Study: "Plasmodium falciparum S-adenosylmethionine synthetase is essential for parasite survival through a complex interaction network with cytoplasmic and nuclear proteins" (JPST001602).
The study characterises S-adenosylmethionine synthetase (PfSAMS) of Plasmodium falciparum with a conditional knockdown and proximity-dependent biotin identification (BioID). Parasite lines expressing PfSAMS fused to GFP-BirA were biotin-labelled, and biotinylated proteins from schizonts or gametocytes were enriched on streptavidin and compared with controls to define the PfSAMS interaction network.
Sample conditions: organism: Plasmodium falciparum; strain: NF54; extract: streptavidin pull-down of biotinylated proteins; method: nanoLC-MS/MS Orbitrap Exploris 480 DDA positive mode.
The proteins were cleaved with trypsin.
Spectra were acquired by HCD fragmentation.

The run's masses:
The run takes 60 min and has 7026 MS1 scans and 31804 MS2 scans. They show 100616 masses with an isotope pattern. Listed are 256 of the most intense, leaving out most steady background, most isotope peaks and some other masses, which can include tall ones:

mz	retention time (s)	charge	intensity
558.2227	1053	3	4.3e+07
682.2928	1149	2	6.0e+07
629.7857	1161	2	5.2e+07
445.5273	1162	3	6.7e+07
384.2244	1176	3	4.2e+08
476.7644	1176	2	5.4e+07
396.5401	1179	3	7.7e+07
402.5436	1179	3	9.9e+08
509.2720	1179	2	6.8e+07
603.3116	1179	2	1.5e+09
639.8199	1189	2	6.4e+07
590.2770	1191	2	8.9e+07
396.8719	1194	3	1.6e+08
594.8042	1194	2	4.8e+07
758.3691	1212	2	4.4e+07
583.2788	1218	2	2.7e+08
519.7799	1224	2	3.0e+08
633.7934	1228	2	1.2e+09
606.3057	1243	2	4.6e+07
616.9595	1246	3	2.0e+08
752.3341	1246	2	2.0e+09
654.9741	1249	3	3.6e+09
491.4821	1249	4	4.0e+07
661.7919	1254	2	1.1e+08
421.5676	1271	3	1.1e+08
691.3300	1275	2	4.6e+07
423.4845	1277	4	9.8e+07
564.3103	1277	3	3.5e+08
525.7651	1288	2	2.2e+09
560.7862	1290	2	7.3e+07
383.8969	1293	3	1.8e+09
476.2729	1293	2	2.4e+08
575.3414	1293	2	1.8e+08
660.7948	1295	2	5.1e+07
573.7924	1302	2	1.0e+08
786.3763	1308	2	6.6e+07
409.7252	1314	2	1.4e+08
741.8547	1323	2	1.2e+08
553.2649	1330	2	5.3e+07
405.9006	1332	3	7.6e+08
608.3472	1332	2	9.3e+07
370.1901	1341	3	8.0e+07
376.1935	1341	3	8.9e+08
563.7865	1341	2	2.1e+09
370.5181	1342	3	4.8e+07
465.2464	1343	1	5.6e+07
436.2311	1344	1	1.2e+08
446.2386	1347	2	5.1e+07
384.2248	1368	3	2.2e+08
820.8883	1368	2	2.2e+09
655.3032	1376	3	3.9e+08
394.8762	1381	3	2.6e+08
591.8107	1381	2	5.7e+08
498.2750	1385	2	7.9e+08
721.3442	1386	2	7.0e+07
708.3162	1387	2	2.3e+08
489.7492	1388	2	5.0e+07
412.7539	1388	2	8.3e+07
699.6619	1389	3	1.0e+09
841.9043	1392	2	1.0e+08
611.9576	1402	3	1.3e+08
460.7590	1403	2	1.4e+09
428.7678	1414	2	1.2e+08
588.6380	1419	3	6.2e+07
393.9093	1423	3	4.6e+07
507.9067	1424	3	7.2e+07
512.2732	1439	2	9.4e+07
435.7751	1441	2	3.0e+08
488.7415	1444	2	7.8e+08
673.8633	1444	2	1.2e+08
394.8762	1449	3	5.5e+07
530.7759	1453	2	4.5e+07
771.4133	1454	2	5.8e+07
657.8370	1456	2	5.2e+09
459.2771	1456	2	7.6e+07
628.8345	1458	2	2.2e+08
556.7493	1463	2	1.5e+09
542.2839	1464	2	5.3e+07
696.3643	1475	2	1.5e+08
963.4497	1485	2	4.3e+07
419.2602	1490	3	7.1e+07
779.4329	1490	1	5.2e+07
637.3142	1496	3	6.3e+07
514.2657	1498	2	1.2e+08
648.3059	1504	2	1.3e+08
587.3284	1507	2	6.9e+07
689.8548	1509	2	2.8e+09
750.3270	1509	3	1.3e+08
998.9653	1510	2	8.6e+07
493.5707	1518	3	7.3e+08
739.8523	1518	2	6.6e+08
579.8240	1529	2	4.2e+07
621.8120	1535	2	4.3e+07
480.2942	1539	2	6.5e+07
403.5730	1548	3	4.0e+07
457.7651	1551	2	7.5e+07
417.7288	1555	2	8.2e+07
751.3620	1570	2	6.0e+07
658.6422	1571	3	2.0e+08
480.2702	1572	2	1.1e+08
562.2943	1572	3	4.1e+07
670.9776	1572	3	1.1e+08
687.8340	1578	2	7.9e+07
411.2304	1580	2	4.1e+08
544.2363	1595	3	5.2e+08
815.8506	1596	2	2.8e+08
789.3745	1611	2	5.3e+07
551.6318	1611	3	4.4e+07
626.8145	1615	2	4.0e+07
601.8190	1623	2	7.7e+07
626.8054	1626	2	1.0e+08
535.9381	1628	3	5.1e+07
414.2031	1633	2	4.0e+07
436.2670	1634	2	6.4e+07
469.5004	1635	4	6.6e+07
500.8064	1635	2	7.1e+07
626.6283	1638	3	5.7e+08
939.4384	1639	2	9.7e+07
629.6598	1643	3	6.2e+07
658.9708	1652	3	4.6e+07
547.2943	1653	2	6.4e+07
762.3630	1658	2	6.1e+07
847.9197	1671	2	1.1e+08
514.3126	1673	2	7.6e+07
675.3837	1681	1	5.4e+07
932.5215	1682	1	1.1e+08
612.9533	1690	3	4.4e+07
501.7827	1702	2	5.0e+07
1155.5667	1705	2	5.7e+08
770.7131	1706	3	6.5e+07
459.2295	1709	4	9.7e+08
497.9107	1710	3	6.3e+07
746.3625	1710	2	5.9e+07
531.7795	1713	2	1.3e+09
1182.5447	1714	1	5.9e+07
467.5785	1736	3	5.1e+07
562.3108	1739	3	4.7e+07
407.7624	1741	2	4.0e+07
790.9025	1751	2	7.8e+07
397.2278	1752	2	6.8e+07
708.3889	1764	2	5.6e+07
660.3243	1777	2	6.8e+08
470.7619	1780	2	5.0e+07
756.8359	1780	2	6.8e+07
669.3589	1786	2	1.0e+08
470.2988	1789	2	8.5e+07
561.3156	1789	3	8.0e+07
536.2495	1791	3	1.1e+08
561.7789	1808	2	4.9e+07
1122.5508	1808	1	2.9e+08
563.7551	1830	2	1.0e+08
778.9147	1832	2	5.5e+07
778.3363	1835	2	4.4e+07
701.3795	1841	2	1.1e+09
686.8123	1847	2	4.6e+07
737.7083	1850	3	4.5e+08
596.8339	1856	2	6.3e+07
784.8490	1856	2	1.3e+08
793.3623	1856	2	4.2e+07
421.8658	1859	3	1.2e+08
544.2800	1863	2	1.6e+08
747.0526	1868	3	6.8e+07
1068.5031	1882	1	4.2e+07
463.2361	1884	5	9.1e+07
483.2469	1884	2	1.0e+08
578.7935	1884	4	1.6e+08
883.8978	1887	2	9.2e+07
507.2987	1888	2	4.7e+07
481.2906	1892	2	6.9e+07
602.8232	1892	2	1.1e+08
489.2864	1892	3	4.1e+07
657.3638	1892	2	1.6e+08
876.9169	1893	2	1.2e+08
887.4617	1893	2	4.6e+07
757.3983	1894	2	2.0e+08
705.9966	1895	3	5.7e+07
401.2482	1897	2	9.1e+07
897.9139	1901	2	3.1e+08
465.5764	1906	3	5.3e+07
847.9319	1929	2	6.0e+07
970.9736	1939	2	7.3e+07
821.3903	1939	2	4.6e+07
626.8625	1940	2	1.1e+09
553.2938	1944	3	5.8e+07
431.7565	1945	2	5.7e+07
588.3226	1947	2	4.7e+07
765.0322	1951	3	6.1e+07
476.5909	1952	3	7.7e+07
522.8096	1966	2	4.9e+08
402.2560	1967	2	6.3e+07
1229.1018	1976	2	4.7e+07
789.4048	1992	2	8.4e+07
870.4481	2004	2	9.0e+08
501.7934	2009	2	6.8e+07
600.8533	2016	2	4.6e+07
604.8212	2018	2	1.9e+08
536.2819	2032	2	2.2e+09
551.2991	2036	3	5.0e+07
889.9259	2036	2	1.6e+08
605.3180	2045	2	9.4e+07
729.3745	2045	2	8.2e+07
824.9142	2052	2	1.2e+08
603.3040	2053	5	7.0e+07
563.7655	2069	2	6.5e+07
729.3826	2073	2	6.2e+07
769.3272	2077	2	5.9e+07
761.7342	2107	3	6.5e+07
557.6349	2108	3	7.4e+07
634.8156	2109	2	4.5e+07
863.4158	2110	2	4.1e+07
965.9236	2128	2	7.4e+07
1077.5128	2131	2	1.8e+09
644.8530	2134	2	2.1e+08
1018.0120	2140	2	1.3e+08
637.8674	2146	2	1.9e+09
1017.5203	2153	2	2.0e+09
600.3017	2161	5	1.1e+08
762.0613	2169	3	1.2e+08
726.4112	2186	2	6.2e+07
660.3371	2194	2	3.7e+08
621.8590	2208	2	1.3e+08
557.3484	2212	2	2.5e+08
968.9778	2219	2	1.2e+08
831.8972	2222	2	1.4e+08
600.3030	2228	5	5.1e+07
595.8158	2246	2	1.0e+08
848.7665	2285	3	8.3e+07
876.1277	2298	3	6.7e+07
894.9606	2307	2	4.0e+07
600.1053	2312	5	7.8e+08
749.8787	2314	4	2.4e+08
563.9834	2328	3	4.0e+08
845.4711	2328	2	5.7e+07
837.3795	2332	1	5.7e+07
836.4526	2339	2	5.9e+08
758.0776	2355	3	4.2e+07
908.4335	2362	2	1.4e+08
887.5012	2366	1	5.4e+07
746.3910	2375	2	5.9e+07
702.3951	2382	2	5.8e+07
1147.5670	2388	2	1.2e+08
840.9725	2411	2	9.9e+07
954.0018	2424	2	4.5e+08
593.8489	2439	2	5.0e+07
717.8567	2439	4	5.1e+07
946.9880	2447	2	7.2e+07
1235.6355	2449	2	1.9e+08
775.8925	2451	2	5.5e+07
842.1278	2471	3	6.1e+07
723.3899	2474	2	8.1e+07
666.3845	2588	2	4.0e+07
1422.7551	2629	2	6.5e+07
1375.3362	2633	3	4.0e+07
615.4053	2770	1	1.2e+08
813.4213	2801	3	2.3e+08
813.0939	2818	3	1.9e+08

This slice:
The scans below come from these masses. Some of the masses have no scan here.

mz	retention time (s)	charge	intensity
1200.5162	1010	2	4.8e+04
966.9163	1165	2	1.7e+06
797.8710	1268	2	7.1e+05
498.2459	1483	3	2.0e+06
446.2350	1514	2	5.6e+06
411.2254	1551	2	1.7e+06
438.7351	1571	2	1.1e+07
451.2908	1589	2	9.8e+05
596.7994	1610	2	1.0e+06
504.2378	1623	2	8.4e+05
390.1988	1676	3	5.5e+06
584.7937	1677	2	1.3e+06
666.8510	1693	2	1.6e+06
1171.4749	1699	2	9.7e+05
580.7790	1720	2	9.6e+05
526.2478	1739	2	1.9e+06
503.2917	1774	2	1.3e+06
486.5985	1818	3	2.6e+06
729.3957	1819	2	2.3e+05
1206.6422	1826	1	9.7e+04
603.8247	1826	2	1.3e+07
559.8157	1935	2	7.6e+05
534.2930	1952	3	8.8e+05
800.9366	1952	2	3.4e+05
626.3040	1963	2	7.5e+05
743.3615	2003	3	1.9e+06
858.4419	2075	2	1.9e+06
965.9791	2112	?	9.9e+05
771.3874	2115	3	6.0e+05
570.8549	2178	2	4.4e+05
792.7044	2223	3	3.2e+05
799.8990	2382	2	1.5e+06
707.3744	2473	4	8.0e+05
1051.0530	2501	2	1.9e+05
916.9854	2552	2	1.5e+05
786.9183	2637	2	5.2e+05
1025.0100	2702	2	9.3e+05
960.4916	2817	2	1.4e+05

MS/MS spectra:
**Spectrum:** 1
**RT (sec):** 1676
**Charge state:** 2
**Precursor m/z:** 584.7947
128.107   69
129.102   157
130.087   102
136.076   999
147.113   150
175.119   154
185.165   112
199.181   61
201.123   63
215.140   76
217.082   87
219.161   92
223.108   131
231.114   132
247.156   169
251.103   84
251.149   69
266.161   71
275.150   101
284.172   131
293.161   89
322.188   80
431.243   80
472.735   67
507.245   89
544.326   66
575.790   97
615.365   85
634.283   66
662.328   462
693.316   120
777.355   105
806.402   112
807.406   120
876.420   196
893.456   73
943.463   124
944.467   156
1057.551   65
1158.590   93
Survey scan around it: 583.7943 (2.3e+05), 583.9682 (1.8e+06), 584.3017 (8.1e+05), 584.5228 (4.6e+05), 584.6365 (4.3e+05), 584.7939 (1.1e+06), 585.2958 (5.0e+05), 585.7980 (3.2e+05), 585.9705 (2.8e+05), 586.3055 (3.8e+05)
Suggested sequence: QFDYALFHK
ID confidence: near certain, 99%
Ion assignments: 136.076 immonium Y, 876.420 y7-NH3, 129.102 y1-H2O, 147.113 y1, 284.172 y2, 130.087 y1-NH3, 575.790 prec-H2O^2+, 615.365 y5, 431.243 y3, 893.456 y7, 266.161 y2-H2O, 544.326 y4

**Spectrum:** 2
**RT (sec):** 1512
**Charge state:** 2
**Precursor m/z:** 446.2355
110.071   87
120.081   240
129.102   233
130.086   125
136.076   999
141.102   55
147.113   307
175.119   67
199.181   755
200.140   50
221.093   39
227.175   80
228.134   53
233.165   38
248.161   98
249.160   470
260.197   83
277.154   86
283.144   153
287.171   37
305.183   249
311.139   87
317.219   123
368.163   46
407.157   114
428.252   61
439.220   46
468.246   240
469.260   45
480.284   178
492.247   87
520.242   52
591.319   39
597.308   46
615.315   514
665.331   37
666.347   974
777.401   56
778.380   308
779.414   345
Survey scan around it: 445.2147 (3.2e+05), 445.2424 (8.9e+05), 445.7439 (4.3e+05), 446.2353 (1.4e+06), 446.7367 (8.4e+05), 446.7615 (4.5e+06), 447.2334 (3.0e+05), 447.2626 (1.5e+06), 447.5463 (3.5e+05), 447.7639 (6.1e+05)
Suggested sequence: LYFYGTK
ID confidence: near certain, 99%
Ion assignments: 136.076 immonium Y, 615.315 y5, 249.160 a2, 778.380 y6, 147.113 y1, 305.183 y3, 468.246 y4, 120.081 immonium F, 129.102 y1-H2O, 283.144 YF-CO internal, 130.086 y1-NH3, 248.161 y2, 311.139 YF internal, 277.154 b2, 597.308 y5-H2O, 368.163 FYG internal, 221.093 YG internal, 287.171 y3-H2O

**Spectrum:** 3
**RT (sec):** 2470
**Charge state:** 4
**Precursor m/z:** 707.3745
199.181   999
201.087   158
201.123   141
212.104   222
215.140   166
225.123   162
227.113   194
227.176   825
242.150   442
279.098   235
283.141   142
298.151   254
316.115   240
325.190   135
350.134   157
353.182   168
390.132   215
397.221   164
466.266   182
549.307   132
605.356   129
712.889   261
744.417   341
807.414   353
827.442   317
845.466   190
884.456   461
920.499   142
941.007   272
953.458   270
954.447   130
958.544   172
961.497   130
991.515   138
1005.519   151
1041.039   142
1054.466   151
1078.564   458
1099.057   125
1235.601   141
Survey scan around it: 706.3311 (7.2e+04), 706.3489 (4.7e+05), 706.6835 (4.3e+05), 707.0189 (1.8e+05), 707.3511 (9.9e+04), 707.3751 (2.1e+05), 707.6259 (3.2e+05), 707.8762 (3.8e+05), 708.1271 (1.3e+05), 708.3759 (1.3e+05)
Suggested sequence: no peptide assigned

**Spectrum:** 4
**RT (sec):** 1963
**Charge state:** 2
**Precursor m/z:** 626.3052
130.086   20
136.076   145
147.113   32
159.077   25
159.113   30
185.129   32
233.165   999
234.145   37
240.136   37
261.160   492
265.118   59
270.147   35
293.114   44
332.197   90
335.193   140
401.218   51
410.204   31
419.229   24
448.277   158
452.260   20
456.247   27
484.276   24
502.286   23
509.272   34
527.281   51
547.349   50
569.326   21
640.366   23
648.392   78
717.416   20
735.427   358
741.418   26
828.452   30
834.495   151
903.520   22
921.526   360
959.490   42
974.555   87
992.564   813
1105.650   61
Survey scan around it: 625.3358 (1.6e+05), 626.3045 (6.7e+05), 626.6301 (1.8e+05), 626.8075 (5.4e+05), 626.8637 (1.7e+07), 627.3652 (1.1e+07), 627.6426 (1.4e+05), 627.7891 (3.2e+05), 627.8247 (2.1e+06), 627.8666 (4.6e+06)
Suggested sequence: YEMIEYYLK
ID confidence: very likely, 90%
Ion assignments: 136.076 immonium Y, 265.118 a2, 293.114 b2, 959.490 y7, 147.113 y1, 828.452 y6, 130.086 y1-NH3
Apparently also in the isolation window: FLASVSTVLTSK (2+, m/z 626.86): 234.145 y2, 261.160 b2, 332.197 b3, 335.193 y3, 419.229 b4, 448.277 y4, 648.392 y6, 735.427 y7, 834.495 y8, 921.526 y9, 992.564 y10, 1105.650 y11

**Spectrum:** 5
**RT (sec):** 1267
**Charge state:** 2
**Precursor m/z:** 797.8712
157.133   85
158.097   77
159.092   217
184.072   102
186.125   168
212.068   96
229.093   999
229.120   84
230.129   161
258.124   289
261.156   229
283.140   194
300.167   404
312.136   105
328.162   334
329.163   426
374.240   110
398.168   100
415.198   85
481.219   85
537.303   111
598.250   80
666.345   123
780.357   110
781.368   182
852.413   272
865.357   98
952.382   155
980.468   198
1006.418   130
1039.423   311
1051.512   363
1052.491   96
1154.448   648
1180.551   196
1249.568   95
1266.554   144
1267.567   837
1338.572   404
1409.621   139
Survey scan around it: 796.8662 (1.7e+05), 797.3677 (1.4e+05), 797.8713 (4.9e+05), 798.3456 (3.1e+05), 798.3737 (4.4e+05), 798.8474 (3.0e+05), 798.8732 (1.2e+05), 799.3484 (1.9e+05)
Suggested sequence: GGNVSEAQADEYLNK
ID confidence: near certain, 99%
Ion assignments: 229.093 b3, 300.167 a4, 1051.512 y9, 328.162 b4, 852.413 y7, 261.156 y2, 980.468 y8, 1180.551 y10, 781.368 y6, 666.345 y5, 537.303 y4, 374.240 y3, 398.168 b5-NH3, 212.068 b3-NH3, 1249.568 y11-H2O, 415.198 b5, 598.250 b7-NH3

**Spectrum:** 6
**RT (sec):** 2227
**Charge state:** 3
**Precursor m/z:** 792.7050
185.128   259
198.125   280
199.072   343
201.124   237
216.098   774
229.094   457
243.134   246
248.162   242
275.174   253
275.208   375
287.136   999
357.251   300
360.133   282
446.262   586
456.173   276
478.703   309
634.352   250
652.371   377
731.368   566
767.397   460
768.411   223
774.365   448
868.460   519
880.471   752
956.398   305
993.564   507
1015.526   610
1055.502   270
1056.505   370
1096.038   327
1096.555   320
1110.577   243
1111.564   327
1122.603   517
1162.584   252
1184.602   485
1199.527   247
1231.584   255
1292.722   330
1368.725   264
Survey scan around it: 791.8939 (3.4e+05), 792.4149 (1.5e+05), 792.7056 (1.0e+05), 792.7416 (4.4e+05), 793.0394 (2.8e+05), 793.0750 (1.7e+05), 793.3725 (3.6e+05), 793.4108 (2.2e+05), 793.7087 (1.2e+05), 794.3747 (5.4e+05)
Suggested sequence: LDHFNFQENSEFSFYNPLK
ID confidence: very likely, 90%
Ion assignments: 1015.526 y8, 868.460 y7, 774.365 b6, 357.251 y3, 1231.584 y10, 634.352 y5, 201.124 a2

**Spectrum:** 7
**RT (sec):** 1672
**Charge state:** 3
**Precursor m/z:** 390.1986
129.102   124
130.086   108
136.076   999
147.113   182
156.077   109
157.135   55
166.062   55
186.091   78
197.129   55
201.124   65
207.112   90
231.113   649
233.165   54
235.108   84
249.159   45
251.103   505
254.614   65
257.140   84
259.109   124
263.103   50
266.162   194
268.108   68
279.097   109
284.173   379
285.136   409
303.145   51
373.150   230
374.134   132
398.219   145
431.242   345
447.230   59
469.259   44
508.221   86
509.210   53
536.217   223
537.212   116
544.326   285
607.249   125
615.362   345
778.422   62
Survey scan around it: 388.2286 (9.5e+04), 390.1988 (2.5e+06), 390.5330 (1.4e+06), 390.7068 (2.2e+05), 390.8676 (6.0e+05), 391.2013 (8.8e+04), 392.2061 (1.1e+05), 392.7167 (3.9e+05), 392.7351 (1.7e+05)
The same neutral mass as scan 1, in a different charge state and at about the same time. Shared peaks include scan 1's y1, y2, y3, y4 and y5.
Suggested sequence: QFDYALFHK
ID confidence: near certain, 99%
Ion assignments: 136.076 immonium Y, 251.103 DY-CO internal, 285.136 FH internal, 284.173 y2, 615.362 y5, 431.242 y3, 544.326 y4, 373.150 b3-H2O, 536.217 b4-H2O, 266.162 y2-H2O, 147.113 y1, 398.219 LFH internal, 374.134 b3-NH3, 607.249 b5-H2O, 129.102 y1-H2O, 259.109 b2-NH3, 279.097 DY internal, 130.086 y1-NH3, 207.112 YA-CO internal, 257.140 FH-CO internal, 235.108 YA internal, 778.422 y6, 447.230 y7^2+, 263.103 FD internal, 469.259 ALFH internal

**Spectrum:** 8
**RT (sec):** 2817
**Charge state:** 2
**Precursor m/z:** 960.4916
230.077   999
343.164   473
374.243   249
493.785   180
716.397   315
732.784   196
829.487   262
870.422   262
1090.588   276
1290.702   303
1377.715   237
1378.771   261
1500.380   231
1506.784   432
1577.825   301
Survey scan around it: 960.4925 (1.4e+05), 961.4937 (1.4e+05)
Suggested sequence: DNIAESSLNFINEVLNK
ID confidence: near certain, 99%
Ion assignments: 230.077 b2, 343.164 b3, 1506.784 y13, 716.397 y6, 1290.702 y11, 1577.825 y14, 1090.588 y9, 829.487 y7, 374.243 y3, 1377.715 y12

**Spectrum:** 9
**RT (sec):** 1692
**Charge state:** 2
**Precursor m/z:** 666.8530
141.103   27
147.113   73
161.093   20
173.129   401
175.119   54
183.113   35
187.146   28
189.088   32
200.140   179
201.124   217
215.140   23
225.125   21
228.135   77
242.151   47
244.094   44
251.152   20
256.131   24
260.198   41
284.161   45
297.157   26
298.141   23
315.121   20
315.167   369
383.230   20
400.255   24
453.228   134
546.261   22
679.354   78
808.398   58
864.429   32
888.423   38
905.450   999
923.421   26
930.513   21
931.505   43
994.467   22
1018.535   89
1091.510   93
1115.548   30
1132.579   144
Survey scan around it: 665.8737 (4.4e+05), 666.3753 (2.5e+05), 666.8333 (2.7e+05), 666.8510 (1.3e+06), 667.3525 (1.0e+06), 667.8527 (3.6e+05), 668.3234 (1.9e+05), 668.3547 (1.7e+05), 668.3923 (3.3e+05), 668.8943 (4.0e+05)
Suggested sequence: SINLPENYNLR
ID confidence: near certain, 99%
Ion assignments: 905.450 y7, 173.129 a2, 315.167 b3, 201.124 b2, 200.140 IN-CO internal, 1132.579 y9, 453.228 y7^2+, 1018.535 y8, 679.354 y5, 228.135 IN internal, 808.398 y6, 175.119 y1, 244.094 EN internal, 888.423 y7-NH3, 183.113 b2-H2O, 1115.548 y9-NH3, 297.157 b3-H2O, 298.141 b3-NH3

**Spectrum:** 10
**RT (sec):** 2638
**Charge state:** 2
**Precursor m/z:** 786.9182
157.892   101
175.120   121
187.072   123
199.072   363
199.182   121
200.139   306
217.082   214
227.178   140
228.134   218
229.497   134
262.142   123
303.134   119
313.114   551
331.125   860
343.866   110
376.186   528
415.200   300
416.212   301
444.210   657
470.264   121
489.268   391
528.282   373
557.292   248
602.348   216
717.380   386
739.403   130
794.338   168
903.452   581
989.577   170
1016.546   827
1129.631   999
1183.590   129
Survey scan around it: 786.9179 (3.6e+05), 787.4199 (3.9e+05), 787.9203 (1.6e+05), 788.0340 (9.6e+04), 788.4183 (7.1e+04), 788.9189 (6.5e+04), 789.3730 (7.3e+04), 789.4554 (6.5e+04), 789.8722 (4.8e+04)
Suggested sequence: DTNIILWDIINDK
ID confidence: near certain, 99%
Ion assignments: 1129.631 y9, 331.125 b3, 1016.546 y8, 444.210 b4, 903.452 y7, 313.114 b3-H2O, 376.186 y3, 489.268 y4, 717.380 y6, 528.282 ILWD internal, 199.072 b2-H2O, 200.139 NI-CO internal, 416.212 a4, 415.200 LWD internal, 557.292 b5, 228.134 NI internal, 602.348 y5, 217.082 b2, 262.142 y2, 303.134 a3

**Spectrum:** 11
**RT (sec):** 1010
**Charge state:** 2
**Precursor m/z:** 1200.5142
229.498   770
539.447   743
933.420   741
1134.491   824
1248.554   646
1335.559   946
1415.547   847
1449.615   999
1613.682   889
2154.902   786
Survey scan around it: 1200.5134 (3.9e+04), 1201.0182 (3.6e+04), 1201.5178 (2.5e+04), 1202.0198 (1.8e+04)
Suggested sequence: TSEENINYNSNNSNENSVQDK
ID confidence: very likely, 90%
Ion assignments: 1449.615 y13, 1335.559 y12, 1134.491 y10, 933.420 y8, 1248.554 y11

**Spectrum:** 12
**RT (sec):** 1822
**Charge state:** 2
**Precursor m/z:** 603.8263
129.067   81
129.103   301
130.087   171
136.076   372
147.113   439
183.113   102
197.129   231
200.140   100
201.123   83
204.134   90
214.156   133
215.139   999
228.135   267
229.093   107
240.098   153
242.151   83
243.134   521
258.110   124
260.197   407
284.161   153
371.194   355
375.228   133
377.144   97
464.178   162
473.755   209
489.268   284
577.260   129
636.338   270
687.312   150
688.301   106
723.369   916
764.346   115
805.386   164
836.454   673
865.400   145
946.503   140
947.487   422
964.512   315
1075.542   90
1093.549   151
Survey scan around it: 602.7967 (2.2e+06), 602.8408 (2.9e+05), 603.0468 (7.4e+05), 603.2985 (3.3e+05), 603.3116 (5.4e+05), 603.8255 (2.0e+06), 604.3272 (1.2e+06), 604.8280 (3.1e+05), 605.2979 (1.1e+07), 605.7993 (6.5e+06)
Suggested sequence: LEQLSFNDLK
ID confidence: near certain, 99%
Ion assignments: 215.139 a2, 723.369 y6, 836.454 y7, 243.134 b2, 147.113 y1, 947.487 y8-NH3, 260.197 y2, 371.194 b3, 964.512 y8, 129.103 y1-H2O, 489.268 y4, 636.338 y5, 473.755 y8-H2O^2+, 130.087 y1-NH3, 464.178 SFND internal, 240.098 EQ-H2O internal, 1093.549 y9, 946.503 y8-H2O, 214.156 QL-CO internal, 375.228 y3, 258.110 EQ internal, 183.113 LS-H2O internal, 377.144 FND internal, 1075.542 y9-H2O, 201.123 LS internal, 242.151 QL internal

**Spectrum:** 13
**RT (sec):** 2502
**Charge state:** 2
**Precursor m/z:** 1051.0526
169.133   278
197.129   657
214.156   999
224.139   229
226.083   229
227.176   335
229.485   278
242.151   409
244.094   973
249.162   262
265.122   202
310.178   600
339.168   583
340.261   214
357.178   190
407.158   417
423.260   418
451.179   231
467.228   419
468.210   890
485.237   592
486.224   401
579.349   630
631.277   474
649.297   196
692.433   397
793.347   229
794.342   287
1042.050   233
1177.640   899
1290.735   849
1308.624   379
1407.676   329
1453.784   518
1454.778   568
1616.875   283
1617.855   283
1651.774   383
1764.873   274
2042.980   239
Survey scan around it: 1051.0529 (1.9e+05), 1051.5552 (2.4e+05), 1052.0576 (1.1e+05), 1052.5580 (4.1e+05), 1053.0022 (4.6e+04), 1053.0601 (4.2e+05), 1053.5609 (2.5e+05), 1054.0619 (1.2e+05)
Suggested sequence: QINEYYINEEIIGVIYK
ID confidence: near certain, 99%
Ion assignments: 214.156 a2, 244.094 NE internal, 1177.640 y10, 468.210 b4-NH3, 1290.735 y11, 579.349 y5, 310.178 y2, 485.237 b4, 339.168 b3-NH3, 1454.778 y12 M+1, 1453.784 y12, 631.277 b5-NH3, 467.228 b4-H2O, 423.260 y3, 407.158 NEY internal, 242.151 b2, 486.224 INEE internal, 692.433 y6, 227.176 II internal, 794.342 b6-NH3, 1616.875 y13, 1042.050 prec-H2O^2+, 226.083 NE-H2O internal, 224.139 b2-H2O, 793.347 b6-H2O, 357.178 INE internal

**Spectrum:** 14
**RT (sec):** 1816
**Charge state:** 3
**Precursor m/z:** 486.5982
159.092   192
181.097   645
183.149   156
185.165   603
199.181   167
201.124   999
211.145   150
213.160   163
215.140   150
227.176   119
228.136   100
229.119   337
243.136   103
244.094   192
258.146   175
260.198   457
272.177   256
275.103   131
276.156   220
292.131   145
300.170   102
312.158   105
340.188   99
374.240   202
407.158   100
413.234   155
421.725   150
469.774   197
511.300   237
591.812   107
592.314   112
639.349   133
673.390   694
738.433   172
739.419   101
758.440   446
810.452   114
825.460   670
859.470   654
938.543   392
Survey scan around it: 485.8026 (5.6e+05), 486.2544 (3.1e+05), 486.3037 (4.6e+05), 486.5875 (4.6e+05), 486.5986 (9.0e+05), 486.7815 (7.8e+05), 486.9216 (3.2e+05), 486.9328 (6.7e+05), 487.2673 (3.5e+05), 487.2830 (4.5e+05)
Suggested sequence: YQDILSNLHNLK
ID confidence: near certain, 99%
Ion assignments: 825.460 y7, 260.198 y2, 938.543 y8, 511.300 y4, 374.240 y3, 469.774 y8^2+, 738.433 y6, 413.234 y7^2+, 292.131 b2, 639.349 y11-NH3^2+, 275.103 b2-NH3, 407.158 b3

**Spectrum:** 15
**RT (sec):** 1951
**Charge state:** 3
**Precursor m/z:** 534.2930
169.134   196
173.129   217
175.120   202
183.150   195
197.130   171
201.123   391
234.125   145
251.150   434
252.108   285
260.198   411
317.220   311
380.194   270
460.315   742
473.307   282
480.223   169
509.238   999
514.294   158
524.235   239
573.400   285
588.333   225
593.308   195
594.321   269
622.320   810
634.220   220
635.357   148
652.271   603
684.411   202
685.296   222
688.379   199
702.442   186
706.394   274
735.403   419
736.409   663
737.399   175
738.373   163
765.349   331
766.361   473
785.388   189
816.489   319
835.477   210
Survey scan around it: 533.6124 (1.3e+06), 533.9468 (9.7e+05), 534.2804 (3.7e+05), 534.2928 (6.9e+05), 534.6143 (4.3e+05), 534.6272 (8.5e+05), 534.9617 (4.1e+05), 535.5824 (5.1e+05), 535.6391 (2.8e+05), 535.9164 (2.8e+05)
Suggested sequence: IHEEIYNEISLLK
ID confidence: near certain, 99%
Ion assignments: 509.238 b4, 622.320 b5, 460.315 y4, 251.150 b2, 260.198 y2, 816.489 y7, 573.400 y5, 380.194 b3, 785.388 b6, 702.442 y6
Apparently also in the isolation window: HNVGEDLVFDGVGLK (3+, m/z 533.61): 252.108 b2, 317.220 y3, 473.307 y5, 588.333 y6, 652.271 b6, 735.403 y7

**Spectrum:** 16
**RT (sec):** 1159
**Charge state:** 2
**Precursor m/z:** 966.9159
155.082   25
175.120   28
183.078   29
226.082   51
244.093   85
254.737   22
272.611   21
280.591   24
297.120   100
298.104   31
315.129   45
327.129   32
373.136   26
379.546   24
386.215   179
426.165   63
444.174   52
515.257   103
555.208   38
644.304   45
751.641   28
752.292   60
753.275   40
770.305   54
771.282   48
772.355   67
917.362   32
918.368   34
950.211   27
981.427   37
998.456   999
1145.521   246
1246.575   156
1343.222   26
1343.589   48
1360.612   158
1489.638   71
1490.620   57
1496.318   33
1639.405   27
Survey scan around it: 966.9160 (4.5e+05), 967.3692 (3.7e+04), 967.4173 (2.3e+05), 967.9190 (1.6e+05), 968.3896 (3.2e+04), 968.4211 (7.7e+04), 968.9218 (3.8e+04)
Suggested sequence: EANEENTFPEQEEPNR
ID confidence: near certain, 98%
Ion assignments: 998.456 y8, 1145.521 y9, 386.215 y3, 1360.612 y11, 1246.575 y10, 515.257 y4, 297.120 b3-H2O, 244.093 NE internal, 1489.638 y12, 772.355 y6, 426.165 b4-H2O, 770.305 b7-H2O, 444.174 b4, 226.082 NE-H2O internal, 1343.589 y11-NH3, 771.282 b7-NH3, 644.304 y5, 315.129 b3, 555.208 b5-H2O, 981.427 y8-NH3, 918.368 b8-H2O M+1, 917.362 b8-H2O, 298.104 b3-NH3, 183.078 b2-H2O, 175.120 y1, 373.136 NEE internal

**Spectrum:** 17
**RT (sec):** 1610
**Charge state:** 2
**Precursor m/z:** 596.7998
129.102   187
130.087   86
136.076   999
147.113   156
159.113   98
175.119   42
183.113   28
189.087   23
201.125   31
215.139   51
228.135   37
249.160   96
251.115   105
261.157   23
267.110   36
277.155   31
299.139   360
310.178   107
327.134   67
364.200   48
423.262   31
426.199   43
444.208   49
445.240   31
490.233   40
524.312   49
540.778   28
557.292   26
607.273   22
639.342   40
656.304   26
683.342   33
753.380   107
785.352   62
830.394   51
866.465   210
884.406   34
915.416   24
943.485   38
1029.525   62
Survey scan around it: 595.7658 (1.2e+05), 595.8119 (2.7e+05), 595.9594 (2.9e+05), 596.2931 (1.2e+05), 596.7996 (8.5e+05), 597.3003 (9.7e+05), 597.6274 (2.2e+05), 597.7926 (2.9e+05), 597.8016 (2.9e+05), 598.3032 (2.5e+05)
Suggested sequence: YYLNDTLYK
ID confidence: near certain, 99%
Ion assignments: 136.076 immonium Y, 299.139 a2, 866.465 y7, 129.102 y1-H2O, 147.113 y1, 310.178 y2, 753.380 y6, 249.160 YL-CO internal, 130.087 y1-NH3, 327.134 b2, 1029.525 y8, 215.139 TL internal, 524.312 y4, 444.208 LNDT internal, 639.342 y5, 228.135 LN internal, 277.155 YL internal, 423.262 y3

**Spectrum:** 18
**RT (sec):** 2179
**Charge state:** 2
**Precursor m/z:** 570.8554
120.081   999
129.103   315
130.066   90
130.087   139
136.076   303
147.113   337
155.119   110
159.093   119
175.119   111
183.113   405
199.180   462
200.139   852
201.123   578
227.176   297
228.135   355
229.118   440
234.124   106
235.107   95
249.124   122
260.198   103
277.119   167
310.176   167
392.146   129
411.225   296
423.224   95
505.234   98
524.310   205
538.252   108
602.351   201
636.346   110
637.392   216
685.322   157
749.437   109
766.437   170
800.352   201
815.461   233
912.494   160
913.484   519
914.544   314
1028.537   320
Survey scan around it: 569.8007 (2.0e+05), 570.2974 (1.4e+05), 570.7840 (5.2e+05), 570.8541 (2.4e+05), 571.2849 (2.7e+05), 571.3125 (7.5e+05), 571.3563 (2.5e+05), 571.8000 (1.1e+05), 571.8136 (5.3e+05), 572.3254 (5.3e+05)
Suggested sequence: ILVNVLNDLK
ID confidence: near certain, 99%
Ion assignments: 199.180 a2, 147.113 y1, 129.103 y1-H2O, 914.544 y8, 227.176 b2, 815.461 y7, 602.351 y5, 130.087 y1-NH3, 260.198 y2

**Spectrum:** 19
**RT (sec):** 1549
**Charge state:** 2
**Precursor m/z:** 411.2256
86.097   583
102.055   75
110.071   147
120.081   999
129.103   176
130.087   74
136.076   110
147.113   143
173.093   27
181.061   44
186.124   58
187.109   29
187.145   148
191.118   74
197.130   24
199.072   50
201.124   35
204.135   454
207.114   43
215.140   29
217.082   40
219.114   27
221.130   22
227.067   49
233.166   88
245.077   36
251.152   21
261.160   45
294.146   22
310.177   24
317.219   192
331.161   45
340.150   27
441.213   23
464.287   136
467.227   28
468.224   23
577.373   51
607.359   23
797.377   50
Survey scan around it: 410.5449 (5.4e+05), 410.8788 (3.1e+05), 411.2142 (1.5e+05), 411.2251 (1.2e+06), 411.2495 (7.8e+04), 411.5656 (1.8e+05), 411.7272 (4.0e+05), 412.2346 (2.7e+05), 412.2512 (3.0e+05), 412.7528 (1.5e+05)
Suggested sequence: EDLFIGK
ID confidence: near certain, 99%
Ion assignments: 120.081 immonium F, 86.097 immonium L/I, 204.135 y2, 317.219 y3, 129.103 y1-H2O, 147.113 y1, 464.287 y4, 233.166 LF-CO internal, 102.055 a1, 130.087 y1-NH3, 186.124 y2-H2O, 577.373 y5, 227.067 b2-H2O, 261.160 LF internal, 217.082 a2, 245.077 b2, 187.109 y2-NH3, 340.150 b3-H2O

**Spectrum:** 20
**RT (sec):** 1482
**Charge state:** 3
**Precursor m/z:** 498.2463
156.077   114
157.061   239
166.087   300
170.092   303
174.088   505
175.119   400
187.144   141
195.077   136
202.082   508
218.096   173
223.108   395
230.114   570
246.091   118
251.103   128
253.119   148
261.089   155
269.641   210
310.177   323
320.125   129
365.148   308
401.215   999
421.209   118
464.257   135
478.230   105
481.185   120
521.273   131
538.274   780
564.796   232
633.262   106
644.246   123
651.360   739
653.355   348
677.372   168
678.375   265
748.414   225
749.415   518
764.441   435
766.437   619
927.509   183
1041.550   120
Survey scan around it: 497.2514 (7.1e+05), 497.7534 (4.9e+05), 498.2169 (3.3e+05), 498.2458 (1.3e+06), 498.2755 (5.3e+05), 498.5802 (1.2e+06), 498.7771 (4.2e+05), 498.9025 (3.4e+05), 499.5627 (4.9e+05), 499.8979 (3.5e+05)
Suggested sequence: NSYSNYLLHPER
ID confidence: near certain, 99%
Ion assignments: 401.215 y3, 538.274 y4, 651.360 y5, 202.082 b2, 174.088 a2, 764.441 y6, 175.119 y1, 223.108 SY-CO internal, 365.148 b3, 564.796 y9^2+, 269.641 y4^2+, 927.509 y7, 464.257 y7^2+, 521.273 y8^2+, 251.103 SY internal, 1041.550 y8, 478.230 SNYL internal

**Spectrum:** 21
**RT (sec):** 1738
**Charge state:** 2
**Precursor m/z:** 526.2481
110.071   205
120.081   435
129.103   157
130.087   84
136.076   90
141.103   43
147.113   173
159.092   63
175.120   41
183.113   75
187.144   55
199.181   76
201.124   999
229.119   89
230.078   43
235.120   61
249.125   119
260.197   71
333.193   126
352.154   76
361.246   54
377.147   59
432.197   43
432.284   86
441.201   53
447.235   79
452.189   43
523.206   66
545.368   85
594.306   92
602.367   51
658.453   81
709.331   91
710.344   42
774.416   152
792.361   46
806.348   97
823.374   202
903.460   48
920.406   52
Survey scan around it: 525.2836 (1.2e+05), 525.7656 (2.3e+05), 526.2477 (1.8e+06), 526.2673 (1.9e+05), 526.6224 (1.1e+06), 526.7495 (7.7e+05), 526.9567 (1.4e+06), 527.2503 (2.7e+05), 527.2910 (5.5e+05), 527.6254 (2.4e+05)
Suggested sequence: DLNDFNWK
ID confidence: near certain, 99%
Ion assignments: 201.124 a2, 120.081 immonium F, 823.374 y6, 147.113 y1, 129.103 y1-H2O, 333.193 y2, 806.348 y6-NH3, 594.306 y4, 709.331 y5, 229.119 b2, 130.087 y1-NH3, 447.235 y3, 159.092 immonium W, 377.147 NDF internal, 230.078 ND internal
Apparently also in the isolation window: AGPHC[+57.0215]PTAQLIATLK (3+, m/z 526.62): 260.197 y2, 361.246 y3, 432.284 y4, 523.206 b5, 545.368 y5, 658.453 y6, 920.406 b9

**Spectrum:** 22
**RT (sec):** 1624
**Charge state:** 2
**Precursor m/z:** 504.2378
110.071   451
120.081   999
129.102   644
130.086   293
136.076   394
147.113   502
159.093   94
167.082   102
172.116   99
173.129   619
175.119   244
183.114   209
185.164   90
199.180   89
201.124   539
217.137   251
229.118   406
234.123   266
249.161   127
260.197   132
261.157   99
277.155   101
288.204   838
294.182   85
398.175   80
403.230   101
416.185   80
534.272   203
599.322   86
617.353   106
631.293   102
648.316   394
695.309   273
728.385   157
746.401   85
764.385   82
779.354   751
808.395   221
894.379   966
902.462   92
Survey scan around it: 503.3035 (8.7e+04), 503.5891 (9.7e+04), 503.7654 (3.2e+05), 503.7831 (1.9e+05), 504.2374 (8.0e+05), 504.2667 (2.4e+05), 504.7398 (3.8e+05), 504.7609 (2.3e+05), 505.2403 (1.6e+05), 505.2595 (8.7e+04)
Suggested sequence: IDMNMDLR
ID confidence: near certain, 99%
Ion assignments: 894.379 y7, 288.204 y2, 779.354 y6, 201.124 a2, 229.118 b2, 648.316 y5, 175.119 y1, 534.272 y4, 631.293 y5-NH3, 403.230 y3

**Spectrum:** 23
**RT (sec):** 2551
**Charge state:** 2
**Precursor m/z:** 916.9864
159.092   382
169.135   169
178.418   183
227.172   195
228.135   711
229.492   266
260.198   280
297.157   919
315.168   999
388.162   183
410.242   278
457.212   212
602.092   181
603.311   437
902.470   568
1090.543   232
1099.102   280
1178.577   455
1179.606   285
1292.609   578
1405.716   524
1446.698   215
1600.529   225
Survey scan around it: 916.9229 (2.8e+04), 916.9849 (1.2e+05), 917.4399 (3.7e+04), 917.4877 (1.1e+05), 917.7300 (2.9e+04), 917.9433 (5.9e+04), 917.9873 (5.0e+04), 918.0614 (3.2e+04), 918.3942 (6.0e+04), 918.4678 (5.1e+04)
Suggested sequence: LNSIINFEWINNDLK
ID confidence: near certain, 99%
Ion assignments: 315.168 b3, 297.157 b3-H2O, 228.135 b2, 1292.609 y10, 902.470 y7, 1405.716 y11, 1178.577 y9, 603.311 y5, 159.092 immonium W, 260.198 y2, 410.242 b4-H2O

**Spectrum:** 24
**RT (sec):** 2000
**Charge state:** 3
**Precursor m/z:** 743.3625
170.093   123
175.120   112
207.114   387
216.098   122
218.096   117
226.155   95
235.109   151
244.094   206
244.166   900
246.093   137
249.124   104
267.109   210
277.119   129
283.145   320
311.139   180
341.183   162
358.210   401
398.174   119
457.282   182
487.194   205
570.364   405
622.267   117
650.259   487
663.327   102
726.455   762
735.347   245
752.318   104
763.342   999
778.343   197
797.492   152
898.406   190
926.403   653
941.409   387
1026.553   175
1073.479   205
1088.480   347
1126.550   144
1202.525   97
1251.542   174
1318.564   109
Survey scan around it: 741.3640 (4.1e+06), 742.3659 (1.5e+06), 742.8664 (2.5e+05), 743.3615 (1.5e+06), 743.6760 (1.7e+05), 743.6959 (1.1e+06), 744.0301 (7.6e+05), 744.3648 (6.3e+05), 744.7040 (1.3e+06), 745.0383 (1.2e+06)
Suggested sequence: HEGYYIYFEDNAGVIVNPK
ID confidence: near certain, 99%
Ion assignments: 763.342 b6, 244.166 y2, 726.455 y7, 926.403 b7, 650.259 b5, 570.364 y5, 358.210 y3, 283.145 YF-CO internal, 735.347 a6, 267.109 b2, 487.194 b4, 1073.479 b8, 457.282 y4, 311.139 YF internal, 1026.553 y10, 341.183 y3-NH3, 797.492 y8, 277.119 FE internal, 622.267 a5, 249.124 FE-CO internal, 1202.525 b9, 226.155 y2-H2O

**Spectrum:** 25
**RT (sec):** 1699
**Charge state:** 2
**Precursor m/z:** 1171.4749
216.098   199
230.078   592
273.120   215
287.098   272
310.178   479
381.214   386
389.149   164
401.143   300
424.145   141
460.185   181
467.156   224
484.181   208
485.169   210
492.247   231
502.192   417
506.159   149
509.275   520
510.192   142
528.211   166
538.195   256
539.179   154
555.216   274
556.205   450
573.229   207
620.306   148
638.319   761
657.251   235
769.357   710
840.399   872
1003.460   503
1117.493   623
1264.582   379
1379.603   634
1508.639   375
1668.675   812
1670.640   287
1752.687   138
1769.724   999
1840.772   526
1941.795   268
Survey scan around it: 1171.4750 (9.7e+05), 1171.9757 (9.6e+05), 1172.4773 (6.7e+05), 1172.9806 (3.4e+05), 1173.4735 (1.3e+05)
Suggested sequence: NDGNTATC[+57.0215]EDFNYAMEQAYK
ID confidence: near certain, 99%
Ion assignments: 1769.724 y14, 840.399 y7, 1668.675 y13, 638.319 y5, 769.357 y6, 1379.603 y11, 1117.493 y9, 230.078 b2, 1840.772 y15, 509.275 y4, 1003.460 y8, 310.178 y2, 556.205 b6-NH3, 502.192 b5, 381.214 y3, 1264.582 y10, 1508.639 y12, 401.143 b4, 555.216 b6-H2O, 287.098 b3, 1941.795 y16, 657.251 b7-NH3, 492.247 y4-NH3, 273.120 GNT internal, 485.169 b5-NH3, 484.181 b5-H2O, 573.229 b6, 216.098 NT internal, 460.185 AMEQ internal, 389.149 MEQ internal, 506.159 TC[+57.0215]ED internal, 620.306 y5-H2O, 1752.687 y14-NH3

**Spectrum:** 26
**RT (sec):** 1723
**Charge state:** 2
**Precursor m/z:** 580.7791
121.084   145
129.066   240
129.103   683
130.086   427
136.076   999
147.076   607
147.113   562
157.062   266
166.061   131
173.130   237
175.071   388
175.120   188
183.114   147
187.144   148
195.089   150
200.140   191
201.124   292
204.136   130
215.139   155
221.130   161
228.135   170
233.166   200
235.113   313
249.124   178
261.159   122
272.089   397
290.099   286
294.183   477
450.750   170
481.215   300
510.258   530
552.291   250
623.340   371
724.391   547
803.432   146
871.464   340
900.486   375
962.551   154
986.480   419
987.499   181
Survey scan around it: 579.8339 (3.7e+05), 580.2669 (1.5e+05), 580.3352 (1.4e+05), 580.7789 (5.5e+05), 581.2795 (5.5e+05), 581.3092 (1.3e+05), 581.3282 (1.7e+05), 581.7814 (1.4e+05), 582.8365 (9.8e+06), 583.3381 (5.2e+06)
Suggested sequence: SSDFTISEFK
ID confidence: near certain, 99%
Ion assignments: 129.103 y1-H2O, 147.076 a2, 147.113 y1, 724.391 y6, 510.258 y4, 294.183 y2, 130.086 y1-NH3, 986.480 y8, 272.089 b3-H2O, 175.071 b2, 623.340 y5, 871.464 y7, 201.124 IS internal, 290.099 b3, 157.062 b2-H2O, 173.130 IS-CO internal, 249.124 FT internal, 221.130 FT-CO internal, 215.139 TI internal, 187.144 TI-CO internal, 183.114 IS-H2O internal

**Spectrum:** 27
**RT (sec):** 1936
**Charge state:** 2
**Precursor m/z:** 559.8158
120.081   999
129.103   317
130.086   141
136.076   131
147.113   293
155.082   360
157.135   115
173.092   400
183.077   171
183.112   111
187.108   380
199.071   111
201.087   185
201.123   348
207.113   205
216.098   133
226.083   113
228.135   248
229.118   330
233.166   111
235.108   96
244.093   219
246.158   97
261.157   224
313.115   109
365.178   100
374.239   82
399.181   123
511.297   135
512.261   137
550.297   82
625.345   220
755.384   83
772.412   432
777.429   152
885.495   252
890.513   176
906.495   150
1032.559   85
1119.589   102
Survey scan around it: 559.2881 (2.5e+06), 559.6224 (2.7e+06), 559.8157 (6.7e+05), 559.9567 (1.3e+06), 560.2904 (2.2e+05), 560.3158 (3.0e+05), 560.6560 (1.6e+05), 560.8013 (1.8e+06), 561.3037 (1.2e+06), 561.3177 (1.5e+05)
Suggested sequence: VEINLNAFAK
ID confidence: very likely, 90%
Ion assignments: 120.081 immonium F, 201.123 a2, 229.118 b2, 129.103 y1-H2O, 147.113 y1, 890.513 y8, 777.429 y7, 130.086 y1-NH3, 550.297 y5
Apparently also in the isolation window: EALNESFLFNHLNK (3+, m/z 559.29): 201.087 b2, 261.157 y2, 374.239 y3, 511.297 y4, 625.345 y5, 772.412 y6, 885.495 y7, 1032.559 y8, 1119.589 y9

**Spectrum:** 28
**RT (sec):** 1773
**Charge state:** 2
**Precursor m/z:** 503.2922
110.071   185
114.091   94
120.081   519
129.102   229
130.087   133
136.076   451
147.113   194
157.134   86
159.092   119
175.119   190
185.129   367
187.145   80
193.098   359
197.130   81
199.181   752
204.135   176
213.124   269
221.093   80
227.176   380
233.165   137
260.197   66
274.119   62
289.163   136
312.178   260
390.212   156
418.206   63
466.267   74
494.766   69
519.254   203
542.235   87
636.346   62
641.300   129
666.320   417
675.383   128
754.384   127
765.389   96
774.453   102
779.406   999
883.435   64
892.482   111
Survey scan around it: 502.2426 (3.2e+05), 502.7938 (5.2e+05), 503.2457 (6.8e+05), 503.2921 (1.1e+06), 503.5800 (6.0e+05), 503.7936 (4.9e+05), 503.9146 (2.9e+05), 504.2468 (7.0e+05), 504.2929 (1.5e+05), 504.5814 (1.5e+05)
Suggested sequence: IILFTENR
ID confidence: near certain, 99%
Ion assignments: 779.406 y6, 199.181 a2, 120.081 immonium F, 666.320 y5, 227.176 b2, 519.254 y4, 175.119 y1, 289.163 y2, 892.482 y7, 418.206 y3

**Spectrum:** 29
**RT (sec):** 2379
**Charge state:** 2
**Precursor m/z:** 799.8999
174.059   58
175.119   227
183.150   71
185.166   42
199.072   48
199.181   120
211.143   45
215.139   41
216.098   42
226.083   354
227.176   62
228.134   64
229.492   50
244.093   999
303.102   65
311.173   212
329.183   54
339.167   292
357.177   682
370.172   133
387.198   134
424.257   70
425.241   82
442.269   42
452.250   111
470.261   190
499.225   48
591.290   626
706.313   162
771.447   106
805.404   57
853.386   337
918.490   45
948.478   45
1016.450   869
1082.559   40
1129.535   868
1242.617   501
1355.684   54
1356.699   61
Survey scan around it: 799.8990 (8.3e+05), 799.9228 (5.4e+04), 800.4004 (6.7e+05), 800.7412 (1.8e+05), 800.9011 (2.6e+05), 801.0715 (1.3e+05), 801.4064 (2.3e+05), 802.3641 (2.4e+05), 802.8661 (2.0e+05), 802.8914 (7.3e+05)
Suggested sequence: ENIIIYFDGFPDR
ID confidence: near certain, 99%
Ion assignments: 244.093 b2, 1016.450 y8, 1129.535 y9, 357.177 b3, 591.290 y5, 1242.617 y10, 226.083 b2-H2O, 853.386 y7, 339.167 b3-H2O, 175.119 y1, 470.261 b4, 706.313 y6, 387.198 y3, 370.172 y3-NH3, 199.181 II-CO internal, 452.250 b4-H2O, 228.134 NI internal, 227.176 II internal, 329.183 a3, 442.269 a4, 216.098 a2

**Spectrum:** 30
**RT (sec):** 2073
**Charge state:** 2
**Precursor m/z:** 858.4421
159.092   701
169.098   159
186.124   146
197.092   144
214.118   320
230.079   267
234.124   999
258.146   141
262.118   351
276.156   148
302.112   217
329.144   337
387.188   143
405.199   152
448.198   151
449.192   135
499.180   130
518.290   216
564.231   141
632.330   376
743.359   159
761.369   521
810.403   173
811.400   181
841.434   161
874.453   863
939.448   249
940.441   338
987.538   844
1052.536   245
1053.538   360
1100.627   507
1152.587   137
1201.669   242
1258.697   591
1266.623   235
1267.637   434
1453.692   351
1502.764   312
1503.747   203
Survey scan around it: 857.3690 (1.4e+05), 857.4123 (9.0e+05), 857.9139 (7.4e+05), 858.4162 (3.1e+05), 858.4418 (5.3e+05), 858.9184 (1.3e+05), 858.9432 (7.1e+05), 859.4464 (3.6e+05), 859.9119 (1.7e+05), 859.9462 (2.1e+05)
Suggested sequence: VNDEGTLLLENLEEK
ID confidence: near certain, 99%
Ion assignments: 874.453 y7, 987.538 y8, 1258.697 y11, 761.369 y6, 1100.627 y9, 632.330 y5, 329.144 b3, 214.118 b2, 1502.764 y13, 230.079 ND internal, 1201.669 y10, 518.290 y4, 743.359 y6-H2O, 405.199 y3, 276.156 y2, 186.124 a2, 197.092 b2-NH3, 387.188 y3-H2O, 258.146 y2-H2O

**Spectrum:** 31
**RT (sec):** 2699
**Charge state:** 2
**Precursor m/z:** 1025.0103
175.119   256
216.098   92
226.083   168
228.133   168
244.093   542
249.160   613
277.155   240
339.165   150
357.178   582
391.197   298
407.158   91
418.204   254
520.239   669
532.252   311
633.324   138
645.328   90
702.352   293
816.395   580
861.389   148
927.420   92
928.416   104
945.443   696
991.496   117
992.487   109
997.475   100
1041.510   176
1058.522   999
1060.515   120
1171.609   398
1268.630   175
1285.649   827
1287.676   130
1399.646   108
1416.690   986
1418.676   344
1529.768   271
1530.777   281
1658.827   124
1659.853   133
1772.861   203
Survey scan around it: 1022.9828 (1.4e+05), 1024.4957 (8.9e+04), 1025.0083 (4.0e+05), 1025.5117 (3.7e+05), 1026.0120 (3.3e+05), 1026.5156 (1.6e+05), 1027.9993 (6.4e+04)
Suggested sequence: YINELMNLLENGLNNER
ID confidence: near certain, 99%
Ion assignments: 1058.522 y9, 1416.690 y12, 1285.649 y11, 945.443 y8, 520.239 b4, 249.160 a2, 357.178 INE internal, 816.395 y7, 244.093 NE internal, 1171.609 y10, 532.252 y4, 391.197 b3, 702.352 y6, 1530.777 y13 M+1, 1529.768 y13, 175.119 y1, 418.204 y3, 277.155 b2, 1772.861 y15, 1268.630 y11-NH3, 226.083 NE-H2O internal, 228.133 IN internal, 339.165 INE-H2O internal, 861.389 b7-NH3, 633.324 b5, 1658.827 y14, 991.496 b8, 928.416 y8-NH3, 216.098 NE-CO internal, 927.420 y8-H2O, 645.328 y5

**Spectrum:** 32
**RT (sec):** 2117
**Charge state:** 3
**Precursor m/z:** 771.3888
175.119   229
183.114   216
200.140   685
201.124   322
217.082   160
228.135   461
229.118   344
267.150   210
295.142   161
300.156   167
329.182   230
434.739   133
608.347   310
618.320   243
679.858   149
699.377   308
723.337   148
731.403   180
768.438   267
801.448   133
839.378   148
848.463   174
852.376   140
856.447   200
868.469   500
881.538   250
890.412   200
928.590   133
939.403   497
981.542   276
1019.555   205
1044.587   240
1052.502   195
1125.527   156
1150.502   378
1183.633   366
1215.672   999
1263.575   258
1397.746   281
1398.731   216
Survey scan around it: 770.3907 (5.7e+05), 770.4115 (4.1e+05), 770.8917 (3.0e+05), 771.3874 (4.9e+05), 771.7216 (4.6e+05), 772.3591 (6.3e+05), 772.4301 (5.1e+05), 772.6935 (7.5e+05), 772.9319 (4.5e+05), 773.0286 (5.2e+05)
Suggested sequence: LDEDQSNISTDIIHLSEQVR
ID confidence: very likely, 90%
Ion assignments: 868.469 y7, 229.118 b2, 201.124 a2, 699.377 y12^2+, 1397.746 y12, 981.542 y8, 618.320 y5, 175.119 y1, 856.447 y15^2+, 731.403 y6, 434.739 y7^2+

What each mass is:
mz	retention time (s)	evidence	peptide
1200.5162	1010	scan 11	TSEENINYNSNNSNENSVQDK
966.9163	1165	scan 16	EANEENTFPEQEEPNR
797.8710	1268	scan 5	GGNVSEAQADEYLNK
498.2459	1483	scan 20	NSYSNYLLHPER
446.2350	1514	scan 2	LYFYGTK
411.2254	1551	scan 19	EDLFIGK
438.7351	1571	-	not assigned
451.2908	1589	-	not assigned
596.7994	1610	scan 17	YYLNDTLYK
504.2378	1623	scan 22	IDMNMDLR
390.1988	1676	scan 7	QFDYALFHK
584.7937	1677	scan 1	QFDYALFHK
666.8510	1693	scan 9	SINLPENYNLR
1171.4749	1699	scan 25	NDGNTATC[+57.0215]EDFNYAMEQAYK
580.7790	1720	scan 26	SSDFTISEFK
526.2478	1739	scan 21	DLNDFNWK
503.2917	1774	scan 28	IILFTENR
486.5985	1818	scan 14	YQDILSNLHNLK
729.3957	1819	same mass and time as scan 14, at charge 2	YQDILSNLHNLK
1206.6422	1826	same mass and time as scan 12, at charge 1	LEQLSFNDLK
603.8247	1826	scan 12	LEQLSFNDLK
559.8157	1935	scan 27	VEINLNAFAK
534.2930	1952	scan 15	IHEEIYNEISLLK
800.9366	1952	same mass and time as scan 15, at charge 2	IHEEIYNEISLLK
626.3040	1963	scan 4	YEMIEYYLK
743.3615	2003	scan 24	HEGYYIYFEDNAGVIVNPK
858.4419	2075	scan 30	VNDEGTLLLENLEEK
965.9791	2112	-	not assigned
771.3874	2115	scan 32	LDEDQSNISTDIIHLSEQVR
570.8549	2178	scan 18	ILVNVLNDLK
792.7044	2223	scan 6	LDHFNFQENSEFSFYNPLK
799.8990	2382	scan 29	ENIIIYFDGFPDR
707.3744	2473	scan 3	not assigned
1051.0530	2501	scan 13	QINEYYINEEIIGVIYK
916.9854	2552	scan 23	LNSIINFEWINNDLK
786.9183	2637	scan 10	DTNIILWDIINDK
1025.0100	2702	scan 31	YINELMNLLENGLNNER
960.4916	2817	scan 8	DNIAESSLNFINEVLNK